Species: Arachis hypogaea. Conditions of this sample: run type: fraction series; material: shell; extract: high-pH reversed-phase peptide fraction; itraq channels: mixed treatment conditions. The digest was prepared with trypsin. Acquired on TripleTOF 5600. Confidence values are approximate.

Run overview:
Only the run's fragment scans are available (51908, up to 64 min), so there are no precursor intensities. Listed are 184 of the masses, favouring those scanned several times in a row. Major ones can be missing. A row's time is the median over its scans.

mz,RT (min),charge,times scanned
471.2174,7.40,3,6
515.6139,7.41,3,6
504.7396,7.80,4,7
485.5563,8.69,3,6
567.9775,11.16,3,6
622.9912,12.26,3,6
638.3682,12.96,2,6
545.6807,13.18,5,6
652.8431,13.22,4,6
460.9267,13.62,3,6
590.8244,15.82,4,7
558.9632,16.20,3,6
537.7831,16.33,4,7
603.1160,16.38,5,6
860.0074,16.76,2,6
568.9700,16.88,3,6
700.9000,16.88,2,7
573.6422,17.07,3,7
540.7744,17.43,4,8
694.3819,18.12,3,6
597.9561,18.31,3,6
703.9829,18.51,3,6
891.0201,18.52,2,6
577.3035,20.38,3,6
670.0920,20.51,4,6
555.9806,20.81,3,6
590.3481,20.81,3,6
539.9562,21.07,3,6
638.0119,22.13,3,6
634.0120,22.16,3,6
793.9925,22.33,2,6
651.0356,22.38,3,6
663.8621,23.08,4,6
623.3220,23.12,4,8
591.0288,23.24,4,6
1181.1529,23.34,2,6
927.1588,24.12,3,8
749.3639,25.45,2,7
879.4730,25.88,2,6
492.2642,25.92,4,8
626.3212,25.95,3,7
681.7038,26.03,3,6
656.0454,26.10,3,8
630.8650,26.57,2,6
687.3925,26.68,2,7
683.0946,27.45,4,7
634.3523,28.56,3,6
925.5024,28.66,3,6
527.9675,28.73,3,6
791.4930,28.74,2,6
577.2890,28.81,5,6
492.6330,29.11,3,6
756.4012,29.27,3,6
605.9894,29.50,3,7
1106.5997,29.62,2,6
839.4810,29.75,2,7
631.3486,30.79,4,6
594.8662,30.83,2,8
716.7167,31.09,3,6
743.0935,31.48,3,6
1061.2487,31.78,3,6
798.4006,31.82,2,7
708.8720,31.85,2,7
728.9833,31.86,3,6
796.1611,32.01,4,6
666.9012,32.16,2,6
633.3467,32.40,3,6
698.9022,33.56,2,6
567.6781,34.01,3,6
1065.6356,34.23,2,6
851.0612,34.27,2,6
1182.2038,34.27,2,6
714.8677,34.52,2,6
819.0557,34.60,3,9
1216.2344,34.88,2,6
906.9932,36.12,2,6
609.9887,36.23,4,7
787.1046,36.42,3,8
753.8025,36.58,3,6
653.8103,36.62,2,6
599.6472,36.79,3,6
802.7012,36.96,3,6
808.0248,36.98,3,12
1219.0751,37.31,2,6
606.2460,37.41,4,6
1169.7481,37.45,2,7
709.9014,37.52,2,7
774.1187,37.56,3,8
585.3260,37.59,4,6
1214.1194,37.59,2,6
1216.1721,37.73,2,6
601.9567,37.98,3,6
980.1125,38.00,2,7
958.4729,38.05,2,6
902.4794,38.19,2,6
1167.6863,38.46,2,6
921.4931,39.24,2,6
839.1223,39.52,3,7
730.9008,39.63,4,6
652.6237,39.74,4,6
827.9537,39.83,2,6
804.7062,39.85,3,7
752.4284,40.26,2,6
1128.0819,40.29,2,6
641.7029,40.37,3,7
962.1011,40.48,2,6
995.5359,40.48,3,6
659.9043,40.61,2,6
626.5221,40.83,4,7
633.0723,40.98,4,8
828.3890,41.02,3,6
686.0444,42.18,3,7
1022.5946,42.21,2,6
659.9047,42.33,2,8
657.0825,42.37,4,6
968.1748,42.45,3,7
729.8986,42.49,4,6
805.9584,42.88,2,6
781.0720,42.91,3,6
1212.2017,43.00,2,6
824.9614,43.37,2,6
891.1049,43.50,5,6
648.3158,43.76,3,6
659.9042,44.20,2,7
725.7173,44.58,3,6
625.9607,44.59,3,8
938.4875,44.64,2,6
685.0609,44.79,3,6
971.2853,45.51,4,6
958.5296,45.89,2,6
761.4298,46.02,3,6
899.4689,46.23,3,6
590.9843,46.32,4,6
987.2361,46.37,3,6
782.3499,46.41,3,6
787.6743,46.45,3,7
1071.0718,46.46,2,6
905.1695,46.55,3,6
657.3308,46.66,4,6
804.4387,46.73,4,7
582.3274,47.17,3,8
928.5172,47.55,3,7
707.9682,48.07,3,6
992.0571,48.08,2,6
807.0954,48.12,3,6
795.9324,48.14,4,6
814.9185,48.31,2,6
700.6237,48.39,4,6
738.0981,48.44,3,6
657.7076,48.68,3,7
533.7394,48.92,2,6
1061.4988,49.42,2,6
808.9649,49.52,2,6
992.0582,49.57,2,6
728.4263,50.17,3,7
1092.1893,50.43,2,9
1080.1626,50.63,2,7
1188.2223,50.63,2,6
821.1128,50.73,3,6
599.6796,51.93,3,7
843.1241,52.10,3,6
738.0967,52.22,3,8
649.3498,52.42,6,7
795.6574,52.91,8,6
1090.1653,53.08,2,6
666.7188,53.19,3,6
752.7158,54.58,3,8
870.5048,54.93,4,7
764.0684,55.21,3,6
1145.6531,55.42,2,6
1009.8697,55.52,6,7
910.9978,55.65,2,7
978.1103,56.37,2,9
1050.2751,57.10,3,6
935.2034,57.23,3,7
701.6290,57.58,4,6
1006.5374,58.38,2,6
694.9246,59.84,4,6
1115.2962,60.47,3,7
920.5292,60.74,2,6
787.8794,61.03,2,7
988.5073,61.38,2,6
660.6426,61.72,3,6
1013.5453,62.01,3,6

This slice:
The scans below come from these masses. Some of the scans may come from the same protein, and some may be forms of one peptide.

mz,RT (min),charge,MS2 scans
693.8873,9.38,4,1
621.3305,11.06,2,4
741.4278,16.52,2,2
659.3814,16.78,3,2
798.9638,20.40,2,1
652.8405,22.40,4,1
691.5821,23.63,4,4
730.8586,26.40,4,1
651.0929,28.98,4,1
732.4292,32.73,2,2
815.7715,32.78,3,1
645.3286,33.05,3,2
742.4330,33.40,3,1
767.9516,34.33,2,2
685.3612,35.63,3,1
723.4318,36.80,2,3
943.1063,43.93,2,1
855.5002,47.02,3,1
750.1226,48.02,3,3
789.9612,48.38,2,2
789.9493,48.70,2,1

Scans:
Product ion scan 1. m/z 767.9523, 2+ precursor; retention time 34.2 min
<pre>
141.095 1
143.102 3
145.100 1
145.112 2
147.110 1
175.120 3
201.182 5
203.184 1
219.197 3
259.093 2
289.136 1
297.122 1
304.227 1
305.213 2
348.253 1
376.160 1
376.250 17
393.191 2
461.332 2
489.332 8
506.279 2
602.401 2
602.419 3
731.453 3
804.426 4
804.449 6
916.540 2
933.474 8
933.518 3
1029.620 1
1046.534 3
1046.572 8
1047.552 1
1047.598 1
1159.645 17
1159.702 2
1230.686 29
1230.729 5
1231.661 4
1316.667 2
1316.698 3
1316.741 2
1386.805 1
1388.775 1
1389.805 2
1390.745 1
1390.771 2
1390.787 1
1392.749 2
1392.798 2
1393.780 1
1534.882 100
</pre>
Matches:
  (+304.21)-ALIEGQLLSMR [secure]
Annotated peaks: y1 = 175.12, y2-NH3 = 289.14, intact tag = 305.21, a1 = 348.25, y3-NH3 = 376.16, b1 = 376.25, y3 = 393.19, a2 = 461.33, b2 = 489.33, y4 = 506.28, b3 = 602.42, b4 = 731.45, y7 = 804.45, b6 = 916.54, y8 = 933.47, b7 = 1029.62, y9 = 1046.57, y10 = 1159.65

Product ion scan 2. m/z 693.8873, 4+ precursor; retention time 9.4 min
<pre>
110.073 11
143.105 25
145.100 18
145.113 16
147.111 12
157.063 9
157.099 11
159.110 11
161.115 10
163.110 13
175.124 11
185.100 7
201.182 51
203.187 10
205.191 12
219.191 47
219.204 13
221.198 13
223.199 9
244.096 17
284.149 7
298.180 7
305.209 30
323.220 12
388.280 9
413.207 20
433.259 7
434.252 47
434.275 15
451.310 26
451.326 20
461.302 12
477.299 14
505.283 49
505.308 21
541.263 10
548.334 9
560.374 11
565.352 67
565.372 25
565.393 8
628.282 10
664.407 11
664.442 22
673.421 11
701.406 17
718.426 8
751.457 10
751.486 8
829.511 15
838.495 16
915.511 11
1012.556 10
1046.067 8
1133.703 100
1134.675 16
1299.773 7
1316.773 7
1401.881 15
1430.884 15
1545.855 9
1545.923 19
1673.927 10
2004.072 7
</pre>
Matches:
  (+304.21)-EAPVK(+304.21)PSIDQSSSSSVNK(+304.21) [secure]
Annotated peaks: intact tag = 305.21, b1 = 434.25, y1 = 451.33, a2 = 477.30, b2 = 505.28, int(PSIDQ) = 541.26, y2-NH3 = 548.33, y2 = 565.35, y3 = 664.44, a4 = 673.42, b4 = 701.41, y4 = 751.46, y5 = 838.50, b12-H2O++ = 915.51, y7 = 1012.56, b15-H2O++ = 1046.07, b5 = 1133.70, b7-H2O = 1299.77, b8 = 1430.88, b9 = 1545.92, b14-H2O = 2004.07

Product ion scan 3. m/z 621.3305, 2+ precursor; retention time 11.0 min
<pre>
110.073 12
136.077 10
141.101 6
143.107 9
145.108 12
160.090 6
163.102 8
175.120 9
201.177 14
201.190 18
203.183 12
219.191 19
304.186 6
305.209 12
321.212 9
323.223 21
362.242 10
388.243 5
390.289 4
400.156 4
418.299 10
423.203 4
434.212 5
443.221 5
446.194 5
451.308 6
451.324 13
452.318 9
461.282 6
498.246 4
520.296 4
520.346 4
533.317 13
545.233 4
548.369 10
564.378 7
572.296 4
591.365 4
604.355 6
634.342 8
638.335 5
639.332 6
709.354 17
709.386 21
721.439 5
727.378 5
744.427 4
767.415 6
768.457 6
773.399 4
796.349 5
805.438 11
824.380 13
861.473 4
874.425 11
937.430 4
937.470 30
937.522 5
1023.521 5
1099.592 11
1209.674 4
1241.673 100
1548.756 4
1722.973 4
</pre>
Matches:
  (+304.21)-IDAYAQTR [probable]
Annotated peaks: y1 = 175.12, intact tag = 305.21, b2 = 533.32, b3 = 604.36, y6 = 709.35, b4 = 767.42, y7 = 824.38, parent = 1241.67

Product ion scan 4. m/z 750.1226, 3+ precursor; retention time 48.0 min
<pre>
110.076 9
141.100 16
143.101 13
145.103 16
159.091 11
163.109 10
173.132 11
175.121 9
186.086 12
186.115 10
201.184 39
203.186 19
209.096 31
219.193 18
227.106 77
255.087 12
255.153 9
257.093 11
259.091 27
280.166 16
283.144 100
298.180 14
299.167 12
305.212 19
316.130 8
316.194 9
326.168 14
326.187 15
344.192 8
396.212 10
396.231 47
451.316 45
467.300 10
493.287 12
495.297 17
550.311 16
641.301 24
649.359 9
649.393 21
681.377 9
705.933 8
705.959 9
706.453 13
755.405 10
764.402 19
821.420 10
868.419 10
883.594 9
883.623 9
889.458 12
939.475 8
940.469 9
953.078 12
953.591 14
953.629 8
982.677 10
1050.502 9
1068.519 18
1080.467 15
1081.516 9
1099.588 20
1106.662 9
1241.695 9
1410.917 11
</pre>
Matches:
  (+42.01)-TTVPGQLVWEIVK(+304.21)K(+304.21) [probable]
Annotated peaks: immonium W = 159.09, b2-H2O = 227.11, intact tag = 305.21, b3-H2O = 326.17, y1 = 451.32, y6++ = 705.96, y2 = 883.62, y11++ = 953.08, y3 = 982.68, y6 = 1410.92

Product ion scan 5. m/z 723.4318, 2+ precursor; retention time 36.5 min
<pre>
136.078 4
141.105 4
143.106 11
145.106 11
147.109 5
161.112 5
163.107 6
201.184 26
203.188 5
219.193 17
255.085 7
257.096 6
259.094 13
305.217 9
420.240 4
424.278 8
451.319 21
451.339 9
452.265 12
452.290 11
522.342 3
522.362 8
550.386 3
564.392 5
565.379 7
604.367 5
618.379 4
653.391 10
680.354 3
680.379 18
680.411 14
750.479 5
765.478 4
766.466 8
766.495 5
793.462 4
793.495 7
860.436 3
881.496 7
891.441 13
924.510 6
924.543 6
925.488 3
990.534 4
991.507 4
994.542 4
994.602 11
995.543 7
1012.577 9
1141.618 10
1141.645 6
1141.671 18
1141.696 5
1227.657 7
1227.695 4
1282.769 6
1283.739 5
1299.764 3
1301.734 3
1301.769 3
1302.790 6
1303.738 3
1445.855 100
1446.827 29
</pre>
Matches:
  (+304.21)-FLDLMAK(+304.21) [secure]
Annotated peaks: a1 = 424.28, y1 = 451.32, b1 = 452.29, y2 = 522.36, y3 = 653.39, b3 = 680.38, a4 = 765.48, y4 = 766.47, b4 = 793.46, y5 = 881.50, b5 = 924.51, y6 = 994.60, b6 = 995.54, parent = 1445.86

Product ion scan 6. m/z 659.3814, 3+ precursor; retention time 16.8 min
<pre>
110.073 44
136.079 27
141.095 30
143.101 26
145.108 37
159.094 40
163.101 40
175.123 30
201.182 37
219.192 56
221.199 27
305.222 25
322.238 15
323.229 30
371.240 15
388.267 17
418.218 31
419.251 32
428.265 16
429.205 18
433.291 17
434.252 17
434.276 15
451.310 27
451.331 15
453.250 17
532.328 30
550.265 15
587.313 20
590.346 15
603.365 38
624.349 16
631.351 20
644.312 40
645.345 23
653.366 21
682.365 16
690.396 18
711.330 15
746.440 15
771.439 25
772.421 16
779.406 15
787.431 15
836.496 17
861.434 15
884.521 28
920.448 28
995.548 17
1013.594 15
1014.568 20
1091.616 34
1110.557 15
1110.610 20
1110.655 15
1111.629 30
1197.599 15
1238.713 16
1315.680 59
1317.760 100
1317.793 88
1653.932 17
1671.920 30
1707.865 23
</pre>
Matches:
  (+304.21)-EK(+304.21)PELLAESPVR [probable]
Annotated peaks: y3 = 371.24, b1 = 434.25, y5 = 587.31, b5++ = 603.37, y7 = 771.44, y8 = 884.52, y9-H2O = 995.55, y10 = 1110.61

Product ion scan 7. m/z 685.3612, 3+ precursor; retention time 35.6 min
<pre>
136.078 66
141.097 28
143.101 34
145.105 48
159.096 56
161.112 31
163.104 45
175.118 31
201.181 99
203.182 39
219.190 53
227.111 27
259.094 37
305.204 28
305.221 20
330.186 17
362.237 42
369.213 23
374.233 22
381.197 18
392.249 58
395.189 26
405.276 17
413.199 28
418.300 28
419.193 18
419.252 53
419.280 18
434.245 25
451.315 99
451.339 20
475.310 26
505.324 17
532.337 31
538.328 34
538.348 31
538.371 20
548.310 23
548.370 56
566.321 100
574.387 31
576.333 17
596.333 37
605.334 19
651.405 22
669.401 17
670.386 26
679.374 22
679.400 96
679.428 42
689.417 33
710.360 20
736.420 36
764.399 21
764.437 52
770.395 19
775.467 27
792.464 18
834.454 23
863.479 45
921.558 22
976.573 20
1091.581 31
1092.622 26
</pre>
Matches:
  (+304.21)-GGFLPISDMYMSK(+304.21) [secure]
Annotated peaks: immonium Y = 136.08, b1 = 362.24, int(PISD) = 413.20, b2 = 419.25, y1 = 451.32, a3 = 538.33, y2 = 538.35, b3-H2O = 548.31, b3 = 566.32, a4 = 651.41, parent-H2O+++ = 679.37, b4 = 679.40, b7 = 976.57, b8 = 1091.58

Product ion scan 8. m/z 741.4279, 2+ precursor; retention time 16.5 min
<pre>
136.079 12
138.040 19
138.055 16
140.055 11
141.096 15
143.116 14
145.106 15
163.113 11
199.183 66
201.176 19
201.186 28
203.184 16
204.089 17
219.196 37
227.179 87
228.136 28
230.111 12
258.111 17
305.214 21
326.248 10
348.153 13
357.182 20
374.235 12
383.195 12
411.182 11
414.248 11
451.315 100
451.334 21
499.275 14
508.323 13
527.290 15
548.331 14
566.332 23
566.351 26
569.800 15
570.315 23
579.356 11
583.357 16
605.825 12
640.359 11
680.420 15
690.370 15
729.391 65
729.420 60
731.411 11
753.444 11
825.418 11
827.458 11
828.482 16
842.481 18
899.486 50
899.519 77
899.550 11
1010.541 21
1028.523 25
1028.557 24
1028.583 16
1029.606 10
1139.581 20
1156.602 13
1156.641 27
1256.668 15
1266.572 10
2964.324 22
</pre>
Matches:
  ILVQEGIYDK(+304.21) [secure]
Annotated peaks: a2 = 199.18, b2 = 227.18, int(VQ) = 228.14, int(QE-CO) = 230.11, int(QE) = 258.11, intact tag = 305.21, b3 = 326.25, y1 = 451.32, y2-H2O = 548.33, y2 = 566.35, y7-H2O++ = 569.80, b6 = 640.36, y3 = 729.42, b7 = 753.44, y4 = 842.48, b8-NH3 = 899.49, y5 = 899.52, y6-H2O = 1010.54, y6 = 1028.56, y7-NH3 = 1139.58, y7 = 1156.60

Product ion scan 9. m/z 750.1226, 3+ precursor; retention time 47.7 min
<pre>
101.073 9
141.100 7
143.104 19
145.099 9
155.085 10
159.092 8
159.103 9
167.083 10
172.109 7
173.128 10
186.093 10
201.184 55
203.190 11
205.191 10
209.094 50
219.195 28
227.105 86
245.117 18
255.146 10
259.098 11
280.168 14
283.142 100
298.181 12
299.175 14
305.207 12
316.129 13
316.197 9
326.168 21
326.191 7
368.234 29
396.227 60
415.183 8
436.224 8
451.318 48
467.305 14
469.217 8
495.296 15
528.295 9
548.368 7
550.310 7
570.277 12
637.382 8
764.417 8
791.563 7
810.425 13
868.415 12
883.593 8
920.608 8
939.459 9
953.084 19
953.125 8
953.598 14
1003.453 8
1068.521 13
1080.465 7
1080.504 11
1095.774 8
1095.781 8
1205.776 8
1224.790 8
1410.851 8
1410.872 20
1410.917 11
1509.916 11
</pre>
Matches:
  (+42.01)-TTVPGQLVWEIVK(+304.21)K(+304.21) [probable]
Annotated peaks: immonium W = 159.09, b2-H2O = 227.11, b2 = 245.12, b3-H2O = 326.17, y1 = 451.32, y11++ = 953.08, y4 = 1095.77, y5 = 1224.79, y6 = 1410.87

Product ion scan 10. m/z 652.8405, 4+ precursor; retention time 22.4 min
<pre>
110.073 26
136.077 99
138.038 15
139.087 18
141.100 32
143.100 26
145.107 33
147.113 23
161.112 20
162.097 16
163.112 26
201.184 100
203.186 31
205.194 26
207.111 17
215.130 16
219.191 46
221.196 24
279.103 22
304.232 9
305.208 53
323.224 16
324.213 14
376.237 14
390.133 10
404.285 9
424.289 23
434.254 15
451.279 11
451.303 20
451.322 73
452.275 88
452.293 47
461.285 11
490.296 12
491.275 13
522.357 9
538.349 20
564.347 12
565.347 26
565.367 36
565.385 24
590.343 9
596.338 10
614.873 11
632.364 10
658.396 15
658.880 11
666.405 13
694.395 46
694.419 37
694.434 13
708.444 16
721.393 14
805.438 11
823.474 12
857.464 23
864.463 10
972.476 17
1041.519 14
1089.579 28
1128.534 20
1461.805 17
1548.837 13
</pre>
Matches:
  (+304.21)-FIEYDSSFSTDEK(+304.21)K(+304.21) [secure]
Annotated peaks: immonium Y = 136.08, a1 = 424.29, y1 = 451.32, b1 = 452.28, y4++ = 564.35, b2 = 565.37, y5++ = 614.87, y6++ = 658.40, a3 = 666.41, b3 = 694.42, b4 = 857.46, b6-H2O = 1041.52, b7-H2O = 1128.53

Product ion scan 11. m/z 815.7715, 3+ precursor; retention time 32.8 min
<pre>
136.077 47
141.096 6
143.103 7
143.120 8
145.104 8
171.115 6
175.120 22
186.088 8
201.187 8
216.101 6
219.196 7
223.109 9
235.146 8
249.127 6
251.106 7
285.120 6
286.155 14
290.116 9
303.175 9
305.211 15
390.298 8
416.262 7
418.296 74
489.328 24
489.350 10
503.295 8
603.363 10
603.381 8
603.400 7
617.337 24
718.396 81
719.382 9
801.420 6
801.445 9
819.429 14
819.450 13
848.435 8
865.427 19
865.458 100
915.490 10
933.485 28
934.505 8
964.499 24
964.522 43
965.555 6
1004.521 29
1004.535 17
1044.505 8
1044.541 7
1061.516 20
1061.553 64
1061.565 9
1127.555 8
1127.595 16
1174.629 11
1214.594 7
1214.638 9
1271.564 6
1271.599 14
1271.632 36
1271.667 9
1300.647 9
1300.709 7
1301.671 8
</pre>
Matches:
  (+304.21)-IANDTNAGLGSYVFTNSIQR [secure]
Annotated peaks: immonium Y = 136.08, y1 = 175.12, int(AN) = 186.09, y2-NH3 = 286.16, y2 = 303.18, intact tag = 305.21, a1 = 390.30, y3 = 416.26, b1 = 418.30, b2 = 489.33, y4 = 503.30, b3 = 603.38, y5 = 617.34, b4 = 718.40, b5-H2O = 801.45, b5 = 819.45, y7-NH3 = 848.44, y7 = 865.46, b6-H2O = 915.49, b6 = 933.49, y8 = 964.52, b7 = 1004.54, b8-NH3 = 1044.54, b8 = 1061.55, y9 = 1127.60, b9 = 1174.63, y10 = 1214.64, y11 = 1271.63, b11-NH3 = 1301.67

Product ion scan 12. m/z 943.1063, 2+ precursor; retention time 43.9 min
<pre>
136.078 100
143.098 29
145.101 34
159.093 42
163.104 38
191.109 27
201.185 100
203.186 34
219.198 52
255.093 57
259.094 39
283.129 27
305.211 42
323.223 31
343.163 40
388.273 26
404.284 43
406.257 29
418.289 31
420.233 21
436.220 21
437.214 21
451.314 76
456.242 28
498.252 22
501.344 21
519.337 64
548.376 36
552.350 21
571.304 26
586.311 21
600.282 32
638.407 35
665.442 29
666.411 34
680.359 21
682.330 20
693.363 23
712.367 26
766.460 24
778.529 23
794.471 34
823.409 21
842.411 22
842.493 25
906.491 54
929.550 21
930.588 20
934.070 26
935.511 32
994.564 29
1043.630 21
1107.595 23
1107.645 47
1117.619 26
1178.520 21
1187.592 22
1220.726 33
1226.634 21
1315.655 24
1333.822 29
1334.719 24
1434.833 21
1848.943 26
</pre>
Matches:
  (+304.21)-TIFQAELLLTK(+304.21) [secure]
Annotated peaks: intact tag = 305.21, b1 = 406.26, y1 = 451.31, b2 = 519.34, a3 = 638.41, y3 = 665.44, b3 = 666.41, y4 = 778.53, b4 = 794.47, parent-H2O++ = 934.07, b6 = 994.56, b7 = 1107.65, b8 = 1220.73, b9 = 1333.82, b10 = 1434.83

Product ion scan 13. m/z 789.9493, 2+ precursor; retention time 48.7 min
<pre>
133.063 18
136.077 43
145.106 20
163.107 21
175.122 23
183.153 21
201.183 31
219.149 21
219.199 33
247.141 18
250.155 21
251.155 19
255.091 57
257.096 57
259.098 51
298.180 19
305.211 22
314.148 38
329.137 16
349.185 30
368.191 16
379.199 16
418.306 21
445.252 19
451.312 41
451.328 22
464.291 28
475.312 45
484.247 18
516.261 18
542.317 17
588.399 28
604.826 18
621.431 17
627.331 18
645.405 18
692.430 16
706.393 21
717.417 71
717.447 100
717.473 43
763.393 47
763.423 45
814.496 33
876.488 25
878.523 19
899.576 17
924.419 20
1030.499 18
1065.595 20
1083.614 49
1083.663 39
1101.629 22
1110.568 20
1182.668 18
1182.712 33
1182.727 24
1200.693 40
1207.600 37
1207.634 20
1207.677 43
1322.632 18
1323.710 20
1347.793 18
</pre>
Matches:
  (+304.21)-GLIEPISSVFVN [secure]
Annotated peaks: y1 = 133.06, intact tag = 305.21, y3 = 379.20, b2 = 475.31, b3 = 588.40, b4 = 717.45, b5 = 814.50, b8-H2O = 1083.61, b8 = 1101.63, b9-H2O = 1182.71, b9 = 1200.69, b10 = 1347.79

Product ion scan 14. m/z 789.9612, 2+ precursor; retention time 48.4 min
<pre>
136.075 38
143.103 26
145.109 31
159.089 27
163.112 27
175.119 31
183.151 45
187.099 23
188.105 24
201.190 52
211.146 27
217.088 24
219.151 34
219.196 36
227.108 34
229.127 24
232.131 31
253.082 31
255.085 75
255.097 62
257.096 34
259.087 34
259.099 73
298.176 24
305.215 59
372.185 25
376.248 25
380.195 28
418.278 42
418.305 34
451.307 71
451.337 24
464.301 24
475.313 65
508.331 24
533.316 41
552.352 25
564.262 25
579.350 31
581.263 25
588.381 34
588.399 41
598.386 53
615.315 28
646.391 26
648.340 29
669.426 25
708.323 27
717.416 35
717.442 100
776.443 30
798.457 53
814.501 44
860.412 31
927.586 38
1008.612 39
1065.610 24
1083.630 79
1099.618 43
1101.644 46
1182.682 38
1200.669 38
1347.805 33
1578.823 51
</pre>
The same precursor as scan 13 and at about the same time. Recurring here: scan 13's b2, b3, b4, b5, b8 and b10.
Matches:
  (+304.21)-GLIEPISSVFVN [secure]
Annotated peaks: y2 = 232.13, int(PIS) = 298.18, intact tag = 305.22, b2 = 475.31, b3 = 588.40, b4 = 717.44, b5 = 814.50, b6 = 927.59, b8-H2O = 1083.63, b8 = 1101.64, b9-H2O = 1182.68, y11-NH3 = 1200.67, b10 = 1347.81

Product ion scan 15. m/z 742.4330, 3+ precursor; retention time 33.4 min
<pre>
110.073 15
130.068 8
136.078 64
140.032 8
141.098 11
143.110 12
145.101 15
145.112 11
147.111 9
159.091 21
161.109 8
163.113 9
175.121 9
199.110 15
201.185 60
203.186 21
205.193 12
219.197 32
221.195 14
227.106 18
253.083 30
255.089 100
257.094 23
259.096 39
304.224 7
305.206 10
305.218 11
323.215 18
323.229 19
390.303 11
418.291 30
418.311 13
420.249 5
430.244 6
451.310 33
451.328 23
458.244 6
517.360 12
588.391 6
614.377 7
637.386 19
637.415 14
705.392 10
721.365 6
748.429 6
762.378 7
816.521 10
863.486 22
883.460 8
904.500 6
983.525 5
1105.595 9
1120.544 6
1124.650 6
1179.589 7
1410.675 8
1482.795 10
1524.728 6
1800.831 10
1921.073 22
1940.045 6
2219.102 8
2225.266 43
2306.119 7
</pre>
Matches:
  (+304.21)-LVAIDLGDRPAWYK(+304.21) [secure]
Annotated peaks: immonium Y = 136.08, immonium W = 159.09, a1 = 390.30, b1 = 418.29, y1 = 451.31, b2 = 517.36, b3 = 588.39, y2 = 614.38, y9++ = 705.39, b5 = 816.52, y13++ = 904.50, y6 = 1124.65, parent = 2225.27

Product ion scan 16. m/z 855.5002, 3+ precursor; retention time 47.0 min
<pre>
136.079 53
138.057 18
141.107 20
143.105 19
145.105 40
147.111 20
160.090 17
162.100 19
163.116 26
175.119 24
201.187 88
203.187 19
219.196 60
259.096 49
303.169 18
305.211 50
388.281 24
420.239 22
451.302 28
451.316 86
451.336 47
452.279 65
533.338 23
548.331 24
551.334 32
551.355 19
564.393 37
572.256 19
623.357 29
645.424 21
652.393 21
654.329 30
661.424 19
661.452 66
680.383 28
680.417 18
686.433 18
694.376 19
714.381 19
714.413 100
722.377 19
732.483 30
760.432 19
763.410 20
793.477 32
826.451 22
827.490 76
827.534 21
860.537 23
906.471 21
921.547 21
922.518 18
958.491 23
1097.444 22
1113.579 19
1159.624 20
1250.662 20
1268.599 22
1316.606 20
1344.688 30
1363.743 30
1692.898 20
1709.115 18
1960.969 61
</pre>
Matches:
  (+304.21)-DIFLQQSNLLDLQAPIK(+304.21) [secure]
Annotated peaks: intact tag = 305.21, b1 = 420.24, y1 = 451.32, y2 = 564.39, a3 = 652.39, y3 = 661.45, b3 = 680.38, y4 = 732.48, b4 = 793.48, y5 = 860.54, b5 = 921.55, b8 = 1250.66, b9 = 1363.74

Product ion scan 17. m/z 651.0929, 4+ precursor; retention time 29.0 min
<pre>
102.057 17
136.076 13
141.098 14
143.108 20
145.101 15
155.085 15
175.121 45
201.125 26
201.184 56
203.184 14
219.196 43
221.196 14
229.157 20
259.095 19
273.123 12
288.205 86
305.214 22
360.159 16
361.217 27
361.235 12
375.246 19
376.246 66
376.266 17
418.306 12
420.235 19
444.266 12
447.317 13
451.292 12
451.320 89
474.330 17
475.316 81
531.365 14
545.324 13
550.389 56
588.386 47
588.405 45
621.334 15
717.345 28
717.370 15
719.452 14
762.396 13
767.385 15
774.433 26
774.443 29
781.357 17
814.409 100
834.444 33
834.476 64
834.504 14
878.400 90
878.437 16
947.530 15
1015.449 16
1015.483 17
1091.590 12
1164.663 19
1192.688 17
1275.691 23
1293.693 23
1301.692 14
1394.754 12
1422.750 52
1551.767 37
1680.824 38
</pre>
Matches:
  (+304.21)-TRPDIFGTTEEEVSNAVK(+304.21) [probable]
Annotated peaks: intact tag = 305.21, b5++ = 444.27, y1 = 451.32, b2-NH3 = 545.32, y2 = 550.39, b11-H2O++ = 767.39, b4 = 774.44, b9-H2O = 1275.69, b9 = 1293.69, a10 = 1394.75, b10 = 1422.75, b11 = 1551.77, b12 = 1680.82

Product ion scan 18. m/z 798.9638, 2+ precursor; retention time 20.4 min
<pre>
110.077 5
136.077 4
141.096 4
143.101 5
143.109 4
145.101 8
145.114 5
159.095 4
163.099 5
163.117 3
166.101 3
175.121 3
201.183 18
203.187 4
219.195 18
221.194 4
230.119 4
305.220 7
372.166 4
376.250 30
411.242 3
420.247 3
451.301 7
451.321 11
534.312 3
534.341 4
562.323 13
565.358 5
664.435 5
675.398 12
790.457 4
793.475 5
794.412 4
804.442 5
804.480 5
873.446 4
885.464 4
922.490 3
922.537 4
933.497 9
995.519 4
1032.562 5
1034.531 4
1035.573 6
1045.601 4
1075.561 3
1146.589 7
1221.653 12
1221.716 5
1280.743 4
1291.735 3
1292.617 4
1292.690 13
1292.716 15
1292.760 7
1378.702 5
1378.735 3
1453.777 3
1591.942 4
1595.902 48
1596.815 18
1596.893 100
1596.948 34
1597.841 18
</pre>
Matches:
  (+304.21)-AWIEEVNK(+304.21) [secure]
Annotated peaks: immonium W = 159.10, b1 = 376.25, y1 = 451.32, a2 = 534.34, b2 = 562.32, y2 = 565.36, y3 = 664.44, parent-NH3++ = 790.46, y4 = 793.48, b4 = 804.44, b5 = 933.50, b6 = 1032.56, b7 = 1146.59

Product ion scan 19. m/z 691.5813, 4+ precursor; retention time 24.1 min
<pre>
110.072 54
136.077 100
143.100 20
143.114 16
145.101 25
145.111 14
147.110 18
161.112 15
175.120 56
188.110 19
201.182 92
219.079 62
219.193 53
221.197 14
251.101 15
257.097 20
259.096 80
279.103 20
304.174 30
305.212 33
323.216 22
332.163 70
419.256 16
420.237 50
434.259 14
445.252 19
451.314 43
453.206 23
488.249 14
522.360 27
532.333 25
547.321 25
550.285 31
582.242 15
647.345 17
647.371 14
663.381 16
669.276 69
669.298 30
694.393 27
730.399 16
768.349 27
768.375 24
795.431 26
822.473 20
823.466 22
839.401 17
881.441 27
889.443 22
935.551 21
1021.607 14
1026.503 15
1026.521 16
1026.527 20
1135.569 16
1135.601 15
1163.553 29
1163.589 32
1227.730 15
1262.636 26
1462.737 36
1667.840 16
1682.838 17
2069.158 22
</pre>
Matches:
  (+304.21)-DLQNNHHVAEIADYAVSEYDR [secure]
Annotated peaks: immonium H = 110.07, immonium Y = 136.08, y1 = 175.12, intact tag = 305.21, b1 = 420.24, y3 = 453.21, b10+++ = 488.25, y4 = 582.24, y5 = 669.28, y6 = 768.35, y7 = 839.40, b13++ = 881.44, b6 = 1026.53, y20-H2O++ = 1163.55, b7 = 1163.59, b8 = 1262.64, b10 = 1462.74

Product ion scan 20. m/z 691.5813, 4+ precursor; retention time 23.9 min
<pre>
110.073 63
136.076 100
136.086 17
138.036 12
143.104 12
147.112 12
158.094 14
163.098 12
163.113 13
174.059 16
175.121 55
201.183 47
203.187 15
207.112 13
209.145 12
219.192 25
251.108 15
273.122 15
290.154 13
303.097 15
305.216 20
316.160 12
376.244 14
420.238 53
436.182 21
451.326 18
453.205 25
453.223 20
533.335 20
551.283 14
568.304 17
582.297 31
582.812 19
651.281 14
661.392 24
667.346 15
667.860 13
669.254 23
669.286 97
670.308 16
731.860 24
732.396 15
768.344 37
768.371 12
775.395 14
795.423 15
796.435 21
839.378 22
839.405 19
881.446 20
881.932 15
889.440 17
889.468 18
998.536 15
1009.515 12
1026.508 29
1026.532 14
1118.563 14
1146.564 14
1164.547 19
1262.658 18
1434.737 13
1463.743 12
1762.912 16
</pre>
Same precursor as scan 19 and at about the same time. The peaks in common include that scan's b1, b6, b8, b13++, y1, y3, y5 and y6.
Matches:
  (+304.21)-DLQNNHHVAEIADYAVSEYDR [secure]
Annotated peaks: immonium H = 110.07, immonium Y = 136.08, y1-NH3 = 158.09, y1 = 175.12, y2-NH3 = 273.12, b1 = 420.24, y3-NH3 = 436.18, y3 = 453.21, b7++ = 582.30, y5-H2O = 651.28, b3 = 661.39, b9++ = 667.35, y5 = 669.29, b10++ = 731.86, y6 = 768.34, y7 = 839.38, b13++ = 881.45, b5 = 889.47, a6 = 998.54, b6-NH3 = 1009.52, b6 = 1026.53, b7-NH3 = 1146.56, b8 = 1262.66

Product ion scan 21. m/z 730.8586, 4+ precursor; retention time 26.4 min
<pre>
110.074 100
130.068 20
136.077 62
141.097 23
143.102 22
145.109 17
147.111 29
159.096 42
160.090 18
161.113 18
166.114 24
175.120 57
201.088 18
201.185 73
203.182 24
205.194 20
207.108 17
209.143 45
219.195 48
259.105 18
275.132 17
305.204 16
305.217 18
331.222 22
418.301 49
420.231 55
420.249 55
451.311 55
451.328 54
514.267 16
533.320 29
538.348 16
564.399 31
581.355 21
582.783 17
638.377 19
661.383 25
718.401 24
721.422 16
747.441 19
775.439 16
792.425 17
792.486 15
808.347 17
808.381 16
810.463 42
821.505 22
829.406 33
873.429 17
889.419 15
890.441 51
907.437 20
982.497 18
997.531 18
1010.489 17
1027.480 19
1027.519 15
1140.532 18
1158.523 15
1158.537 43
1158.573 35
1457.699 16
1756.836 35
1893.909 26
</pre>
Matches:
  (+304.21)-DLQNN(+0.98)HHVAEIADYAVSEYDRR [favoured]
  (+304.21)-DLQN(+0.98)NHHVAEIADYAVSEYDRR [outside chance]
Annotated peaks (top candidate): immonium H = 110.07, immonium Y = 136.08, y2++ = 166.11, y1 = 175.12, y2 = 331.22, b6++ = 514.27, b2 = 533.32, b7++ = 582.78, b3 = 661.38, b4 = 775.44, y6-NH3 = 808.35, y14++ = 829.41, b5-NH3 = 873.43, b5 = 890.44, y7-NH3 = 907.44, b6-NH3 = 1010.49, b6 = 1027.52, y9-H2O = 1140.53, y9 = 1158.54, y12 = 1457.70, y15 = 1756.84, y16 = 1893.91

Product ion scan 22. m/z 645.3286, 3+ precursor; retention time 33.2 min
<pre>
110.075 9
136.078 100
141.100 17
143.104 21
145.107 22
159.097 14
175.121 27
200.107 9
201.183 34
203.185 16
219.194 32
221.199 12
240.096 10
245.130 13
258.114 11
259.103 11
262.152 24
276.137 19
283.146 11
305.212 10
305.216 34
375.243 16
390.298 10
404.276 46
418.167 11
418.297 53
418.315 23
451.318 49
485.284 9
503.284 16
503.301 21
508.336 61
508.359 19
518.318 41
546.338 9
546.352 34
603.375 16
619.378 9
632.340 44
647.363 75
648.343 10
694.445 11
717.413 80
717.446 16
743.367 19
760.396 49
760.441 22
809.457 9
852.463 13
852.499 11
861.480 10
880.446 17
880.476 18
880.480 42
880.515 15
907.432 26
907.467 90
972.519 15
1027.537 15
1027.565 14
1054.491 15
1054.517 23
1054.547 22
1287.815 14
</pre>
Matches:
  (+304.21)-LQGNYFFQEQLSR [secure]
Annotated peaks: immonium Y = 136.08, y1 = 175.12, y2 = 262.15, int(FQ) = 276.14, intact tag = 305.21, a1 = 390.30, b1 = 418.30, y4-H2O = 485.28, y4 = 503.30, b2 = 546.35, b3 = 603.38, y5 = 632.34, b4 = 717.41, y6-NH3 = 743.37, y6 = 760.40, b5 = 880.48, y7 = 907.47, b6 = 1027.57, y8 = 1054.52

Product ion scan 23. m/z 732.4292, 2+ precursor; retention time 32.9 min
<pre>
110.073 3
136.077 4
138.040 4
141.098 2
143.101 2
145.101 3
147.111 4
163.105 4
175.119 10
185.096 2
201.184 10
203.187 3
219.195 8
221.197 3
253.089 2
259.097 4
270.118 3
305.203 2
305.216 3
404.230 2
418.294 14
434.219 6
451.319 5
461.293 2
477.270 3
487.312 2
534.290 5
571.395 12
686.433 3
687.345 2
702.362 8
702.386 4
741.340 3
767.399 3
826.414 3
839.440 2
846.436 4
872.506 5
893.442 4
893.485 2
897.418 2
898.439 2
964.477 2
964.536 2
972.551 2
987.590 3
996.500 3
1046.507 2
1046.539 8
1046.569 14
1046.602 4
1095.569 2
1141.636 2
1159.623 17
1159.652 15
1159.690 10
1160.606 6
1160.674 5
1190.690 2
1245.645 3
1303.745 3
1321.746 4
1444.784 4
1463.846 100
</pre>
Matches:
  (+304.21)-ISLC(+57.02)DALIVR [secure]
Annotated peaks: y1 = 175.12, intact tag = 305.22, b1 = 418.29, b2-H2O = 487.31, y5 = 571.40, y6 = 686.43, y7 = 846.44, b5 = 893.49, y9 = 1046.57, b8 = 1190.69

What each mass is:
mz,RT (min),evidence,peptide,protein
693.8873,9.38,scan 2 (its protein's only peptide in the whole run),(+304.21)-EAPVK(+304.21)PSIDQSSSSSVNK(+304.21),BSD domain-containing protein (A0A445ESZ7) (rests on one peptide)
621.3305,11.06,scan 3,(+304.21)-IDAYAQTR,glutathione transferase (A0A445AGE9)
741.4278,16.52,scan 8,ILVQEGIYDK(+304.21),Succinate-semialdehyde dehydrogenase (A0A445CEU3)
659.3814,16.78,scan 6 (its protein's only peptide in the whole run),(+304.21)-EK(+304.21)PELLAESPVR,signal-recognition-particle GTPase (A0A445CQI5) (rests on one peptide)
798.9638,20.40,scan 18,(+304.21)-AWIEEVNK(+304.21),glutathione transferase (A0A445AGE9)
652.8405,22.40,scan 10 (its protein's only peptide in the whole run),(+304.21)-FIEYDSSFSTDEK(+304.21)K(+304.21),peptidylprolyl isomerase (A0A445DGU8) (rests on one peptide)
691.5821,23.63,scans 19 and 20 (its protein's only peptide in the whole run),(+304.21)-DLQNNHHVAEIADYAVSEYDR,Cystatin domain-containing protein (A0A445DJF9) (rests on one peptide)
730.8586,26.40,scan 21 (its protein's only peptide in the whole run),(+304.21)-DLQNN(+0.98)HHVAEIADYAVSEYDRR (site uncertain),Cystatin domain-containing protein (A0A445DJF9) (rests on one peptide)
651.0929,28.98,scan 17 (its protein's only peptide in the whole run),(+304.21)-TRPDIFGTTEEEVSNAVK(+304.21),Splicing factor 3A subunit 1 (A0A445BEY0) (rests on one peptide)
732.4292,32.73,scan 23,(+304.21)-ISLC(+57.02)DALIVR,D-3-phosphoglycerate dehydrogenase (A0A444XV99)
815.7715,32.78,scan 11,(+304.21)-IANDTNAGLGSYVFTNSIQR,Succinate-semialdehyde dehydrogenase (A0A445CEU3)
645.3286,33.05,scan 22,(+304.21)-LQGNYFFQEQLSR,Uncharacterized protein (A0A444WRN4)
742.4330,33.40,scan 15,(+304.21)-LVAIDLGDRPAWYK(+304.21),glutathione transferase (A0A445AGE9)
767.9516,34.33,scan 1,(+304.21)-ALIEGQLLSMR,Xylulose kinase (A0A445C8W8)
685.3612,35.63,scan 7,(+304.21)-GGFLPISDMYMSK(+304.21),Xylulose kinase (A0A445C8W8)
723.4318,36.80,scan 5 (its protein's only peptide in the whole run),(+304.21)-FLDLMAK(+304.21),EF-hand domain-containing protein (A0A444Z8W2) (rests on one peptide)
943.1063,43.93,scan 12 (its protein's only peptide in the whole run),(+304.21)-TIFQAELLLTK(+304.21),mannosyl-glycoprotein endo-beta-N-acetylglucosaminidase (A0A444YDK8) (rests on one peptide)
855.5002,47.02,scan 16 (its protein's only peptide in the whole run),(+304.21)-DIFLQQSNLLDLQAPIK(+304.21),Serine/threonine-protein phosphatase (A0A444YKP1) (rests on one peptide)
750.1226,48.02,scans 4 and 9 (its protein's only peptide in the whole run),(+42.01)-TTVPGQLVWEIVK(+304.21)K(+304.21),Ribosomal eL28/Mak16 domain-containing protein (A0A445CFG7) (rests on one peptide)
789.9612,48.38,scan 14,(+304.21)-GLIEPISSVFVN,D-3-phosphoglycerate dehydrogenase (A0A444XV99)
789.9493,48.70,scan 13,(+304.21)-GLIEPISSVFVN,D-3-phosphoglycerate dehydrogenase (A0A444XV99)

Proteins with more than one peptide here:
- Scans 1 and 7: 2 peptides of Xylulose kinase (Ahy_A07g033302, A0A445C8W8). These scans cover residues 427-437 and 503-515 of its 559 residues.
- Scans 3, 15 and 18: 3 peptides of glutathione transferase (Ahy_B02g059269, A0A445AGE9). These scans cover residues 57-70 and 204-219 of its 241 residues.
- Scans 8 and 11: 2 peptides of Succinate-semialdehyde dehydrogenase (Ahy_A07g035935, A0A445CEU3). These scans cover residues 348-357 and 459-478 of its 539 residues.
- Scans 13, 14 and 23: 2 peptides of D-3-phosphoglycerate dehydrogenase (Ahy_B09g099960, A0A444XV99). These scans cover residues 95-104 and 433-444 of its 599 residues.
- Scans 19, 20 and 21: 2 peptides of Cystatin domain-containing protein (Ahy_A04g021117, A0A445DJF9). These scans cover residues 35-56 of its 116 residues.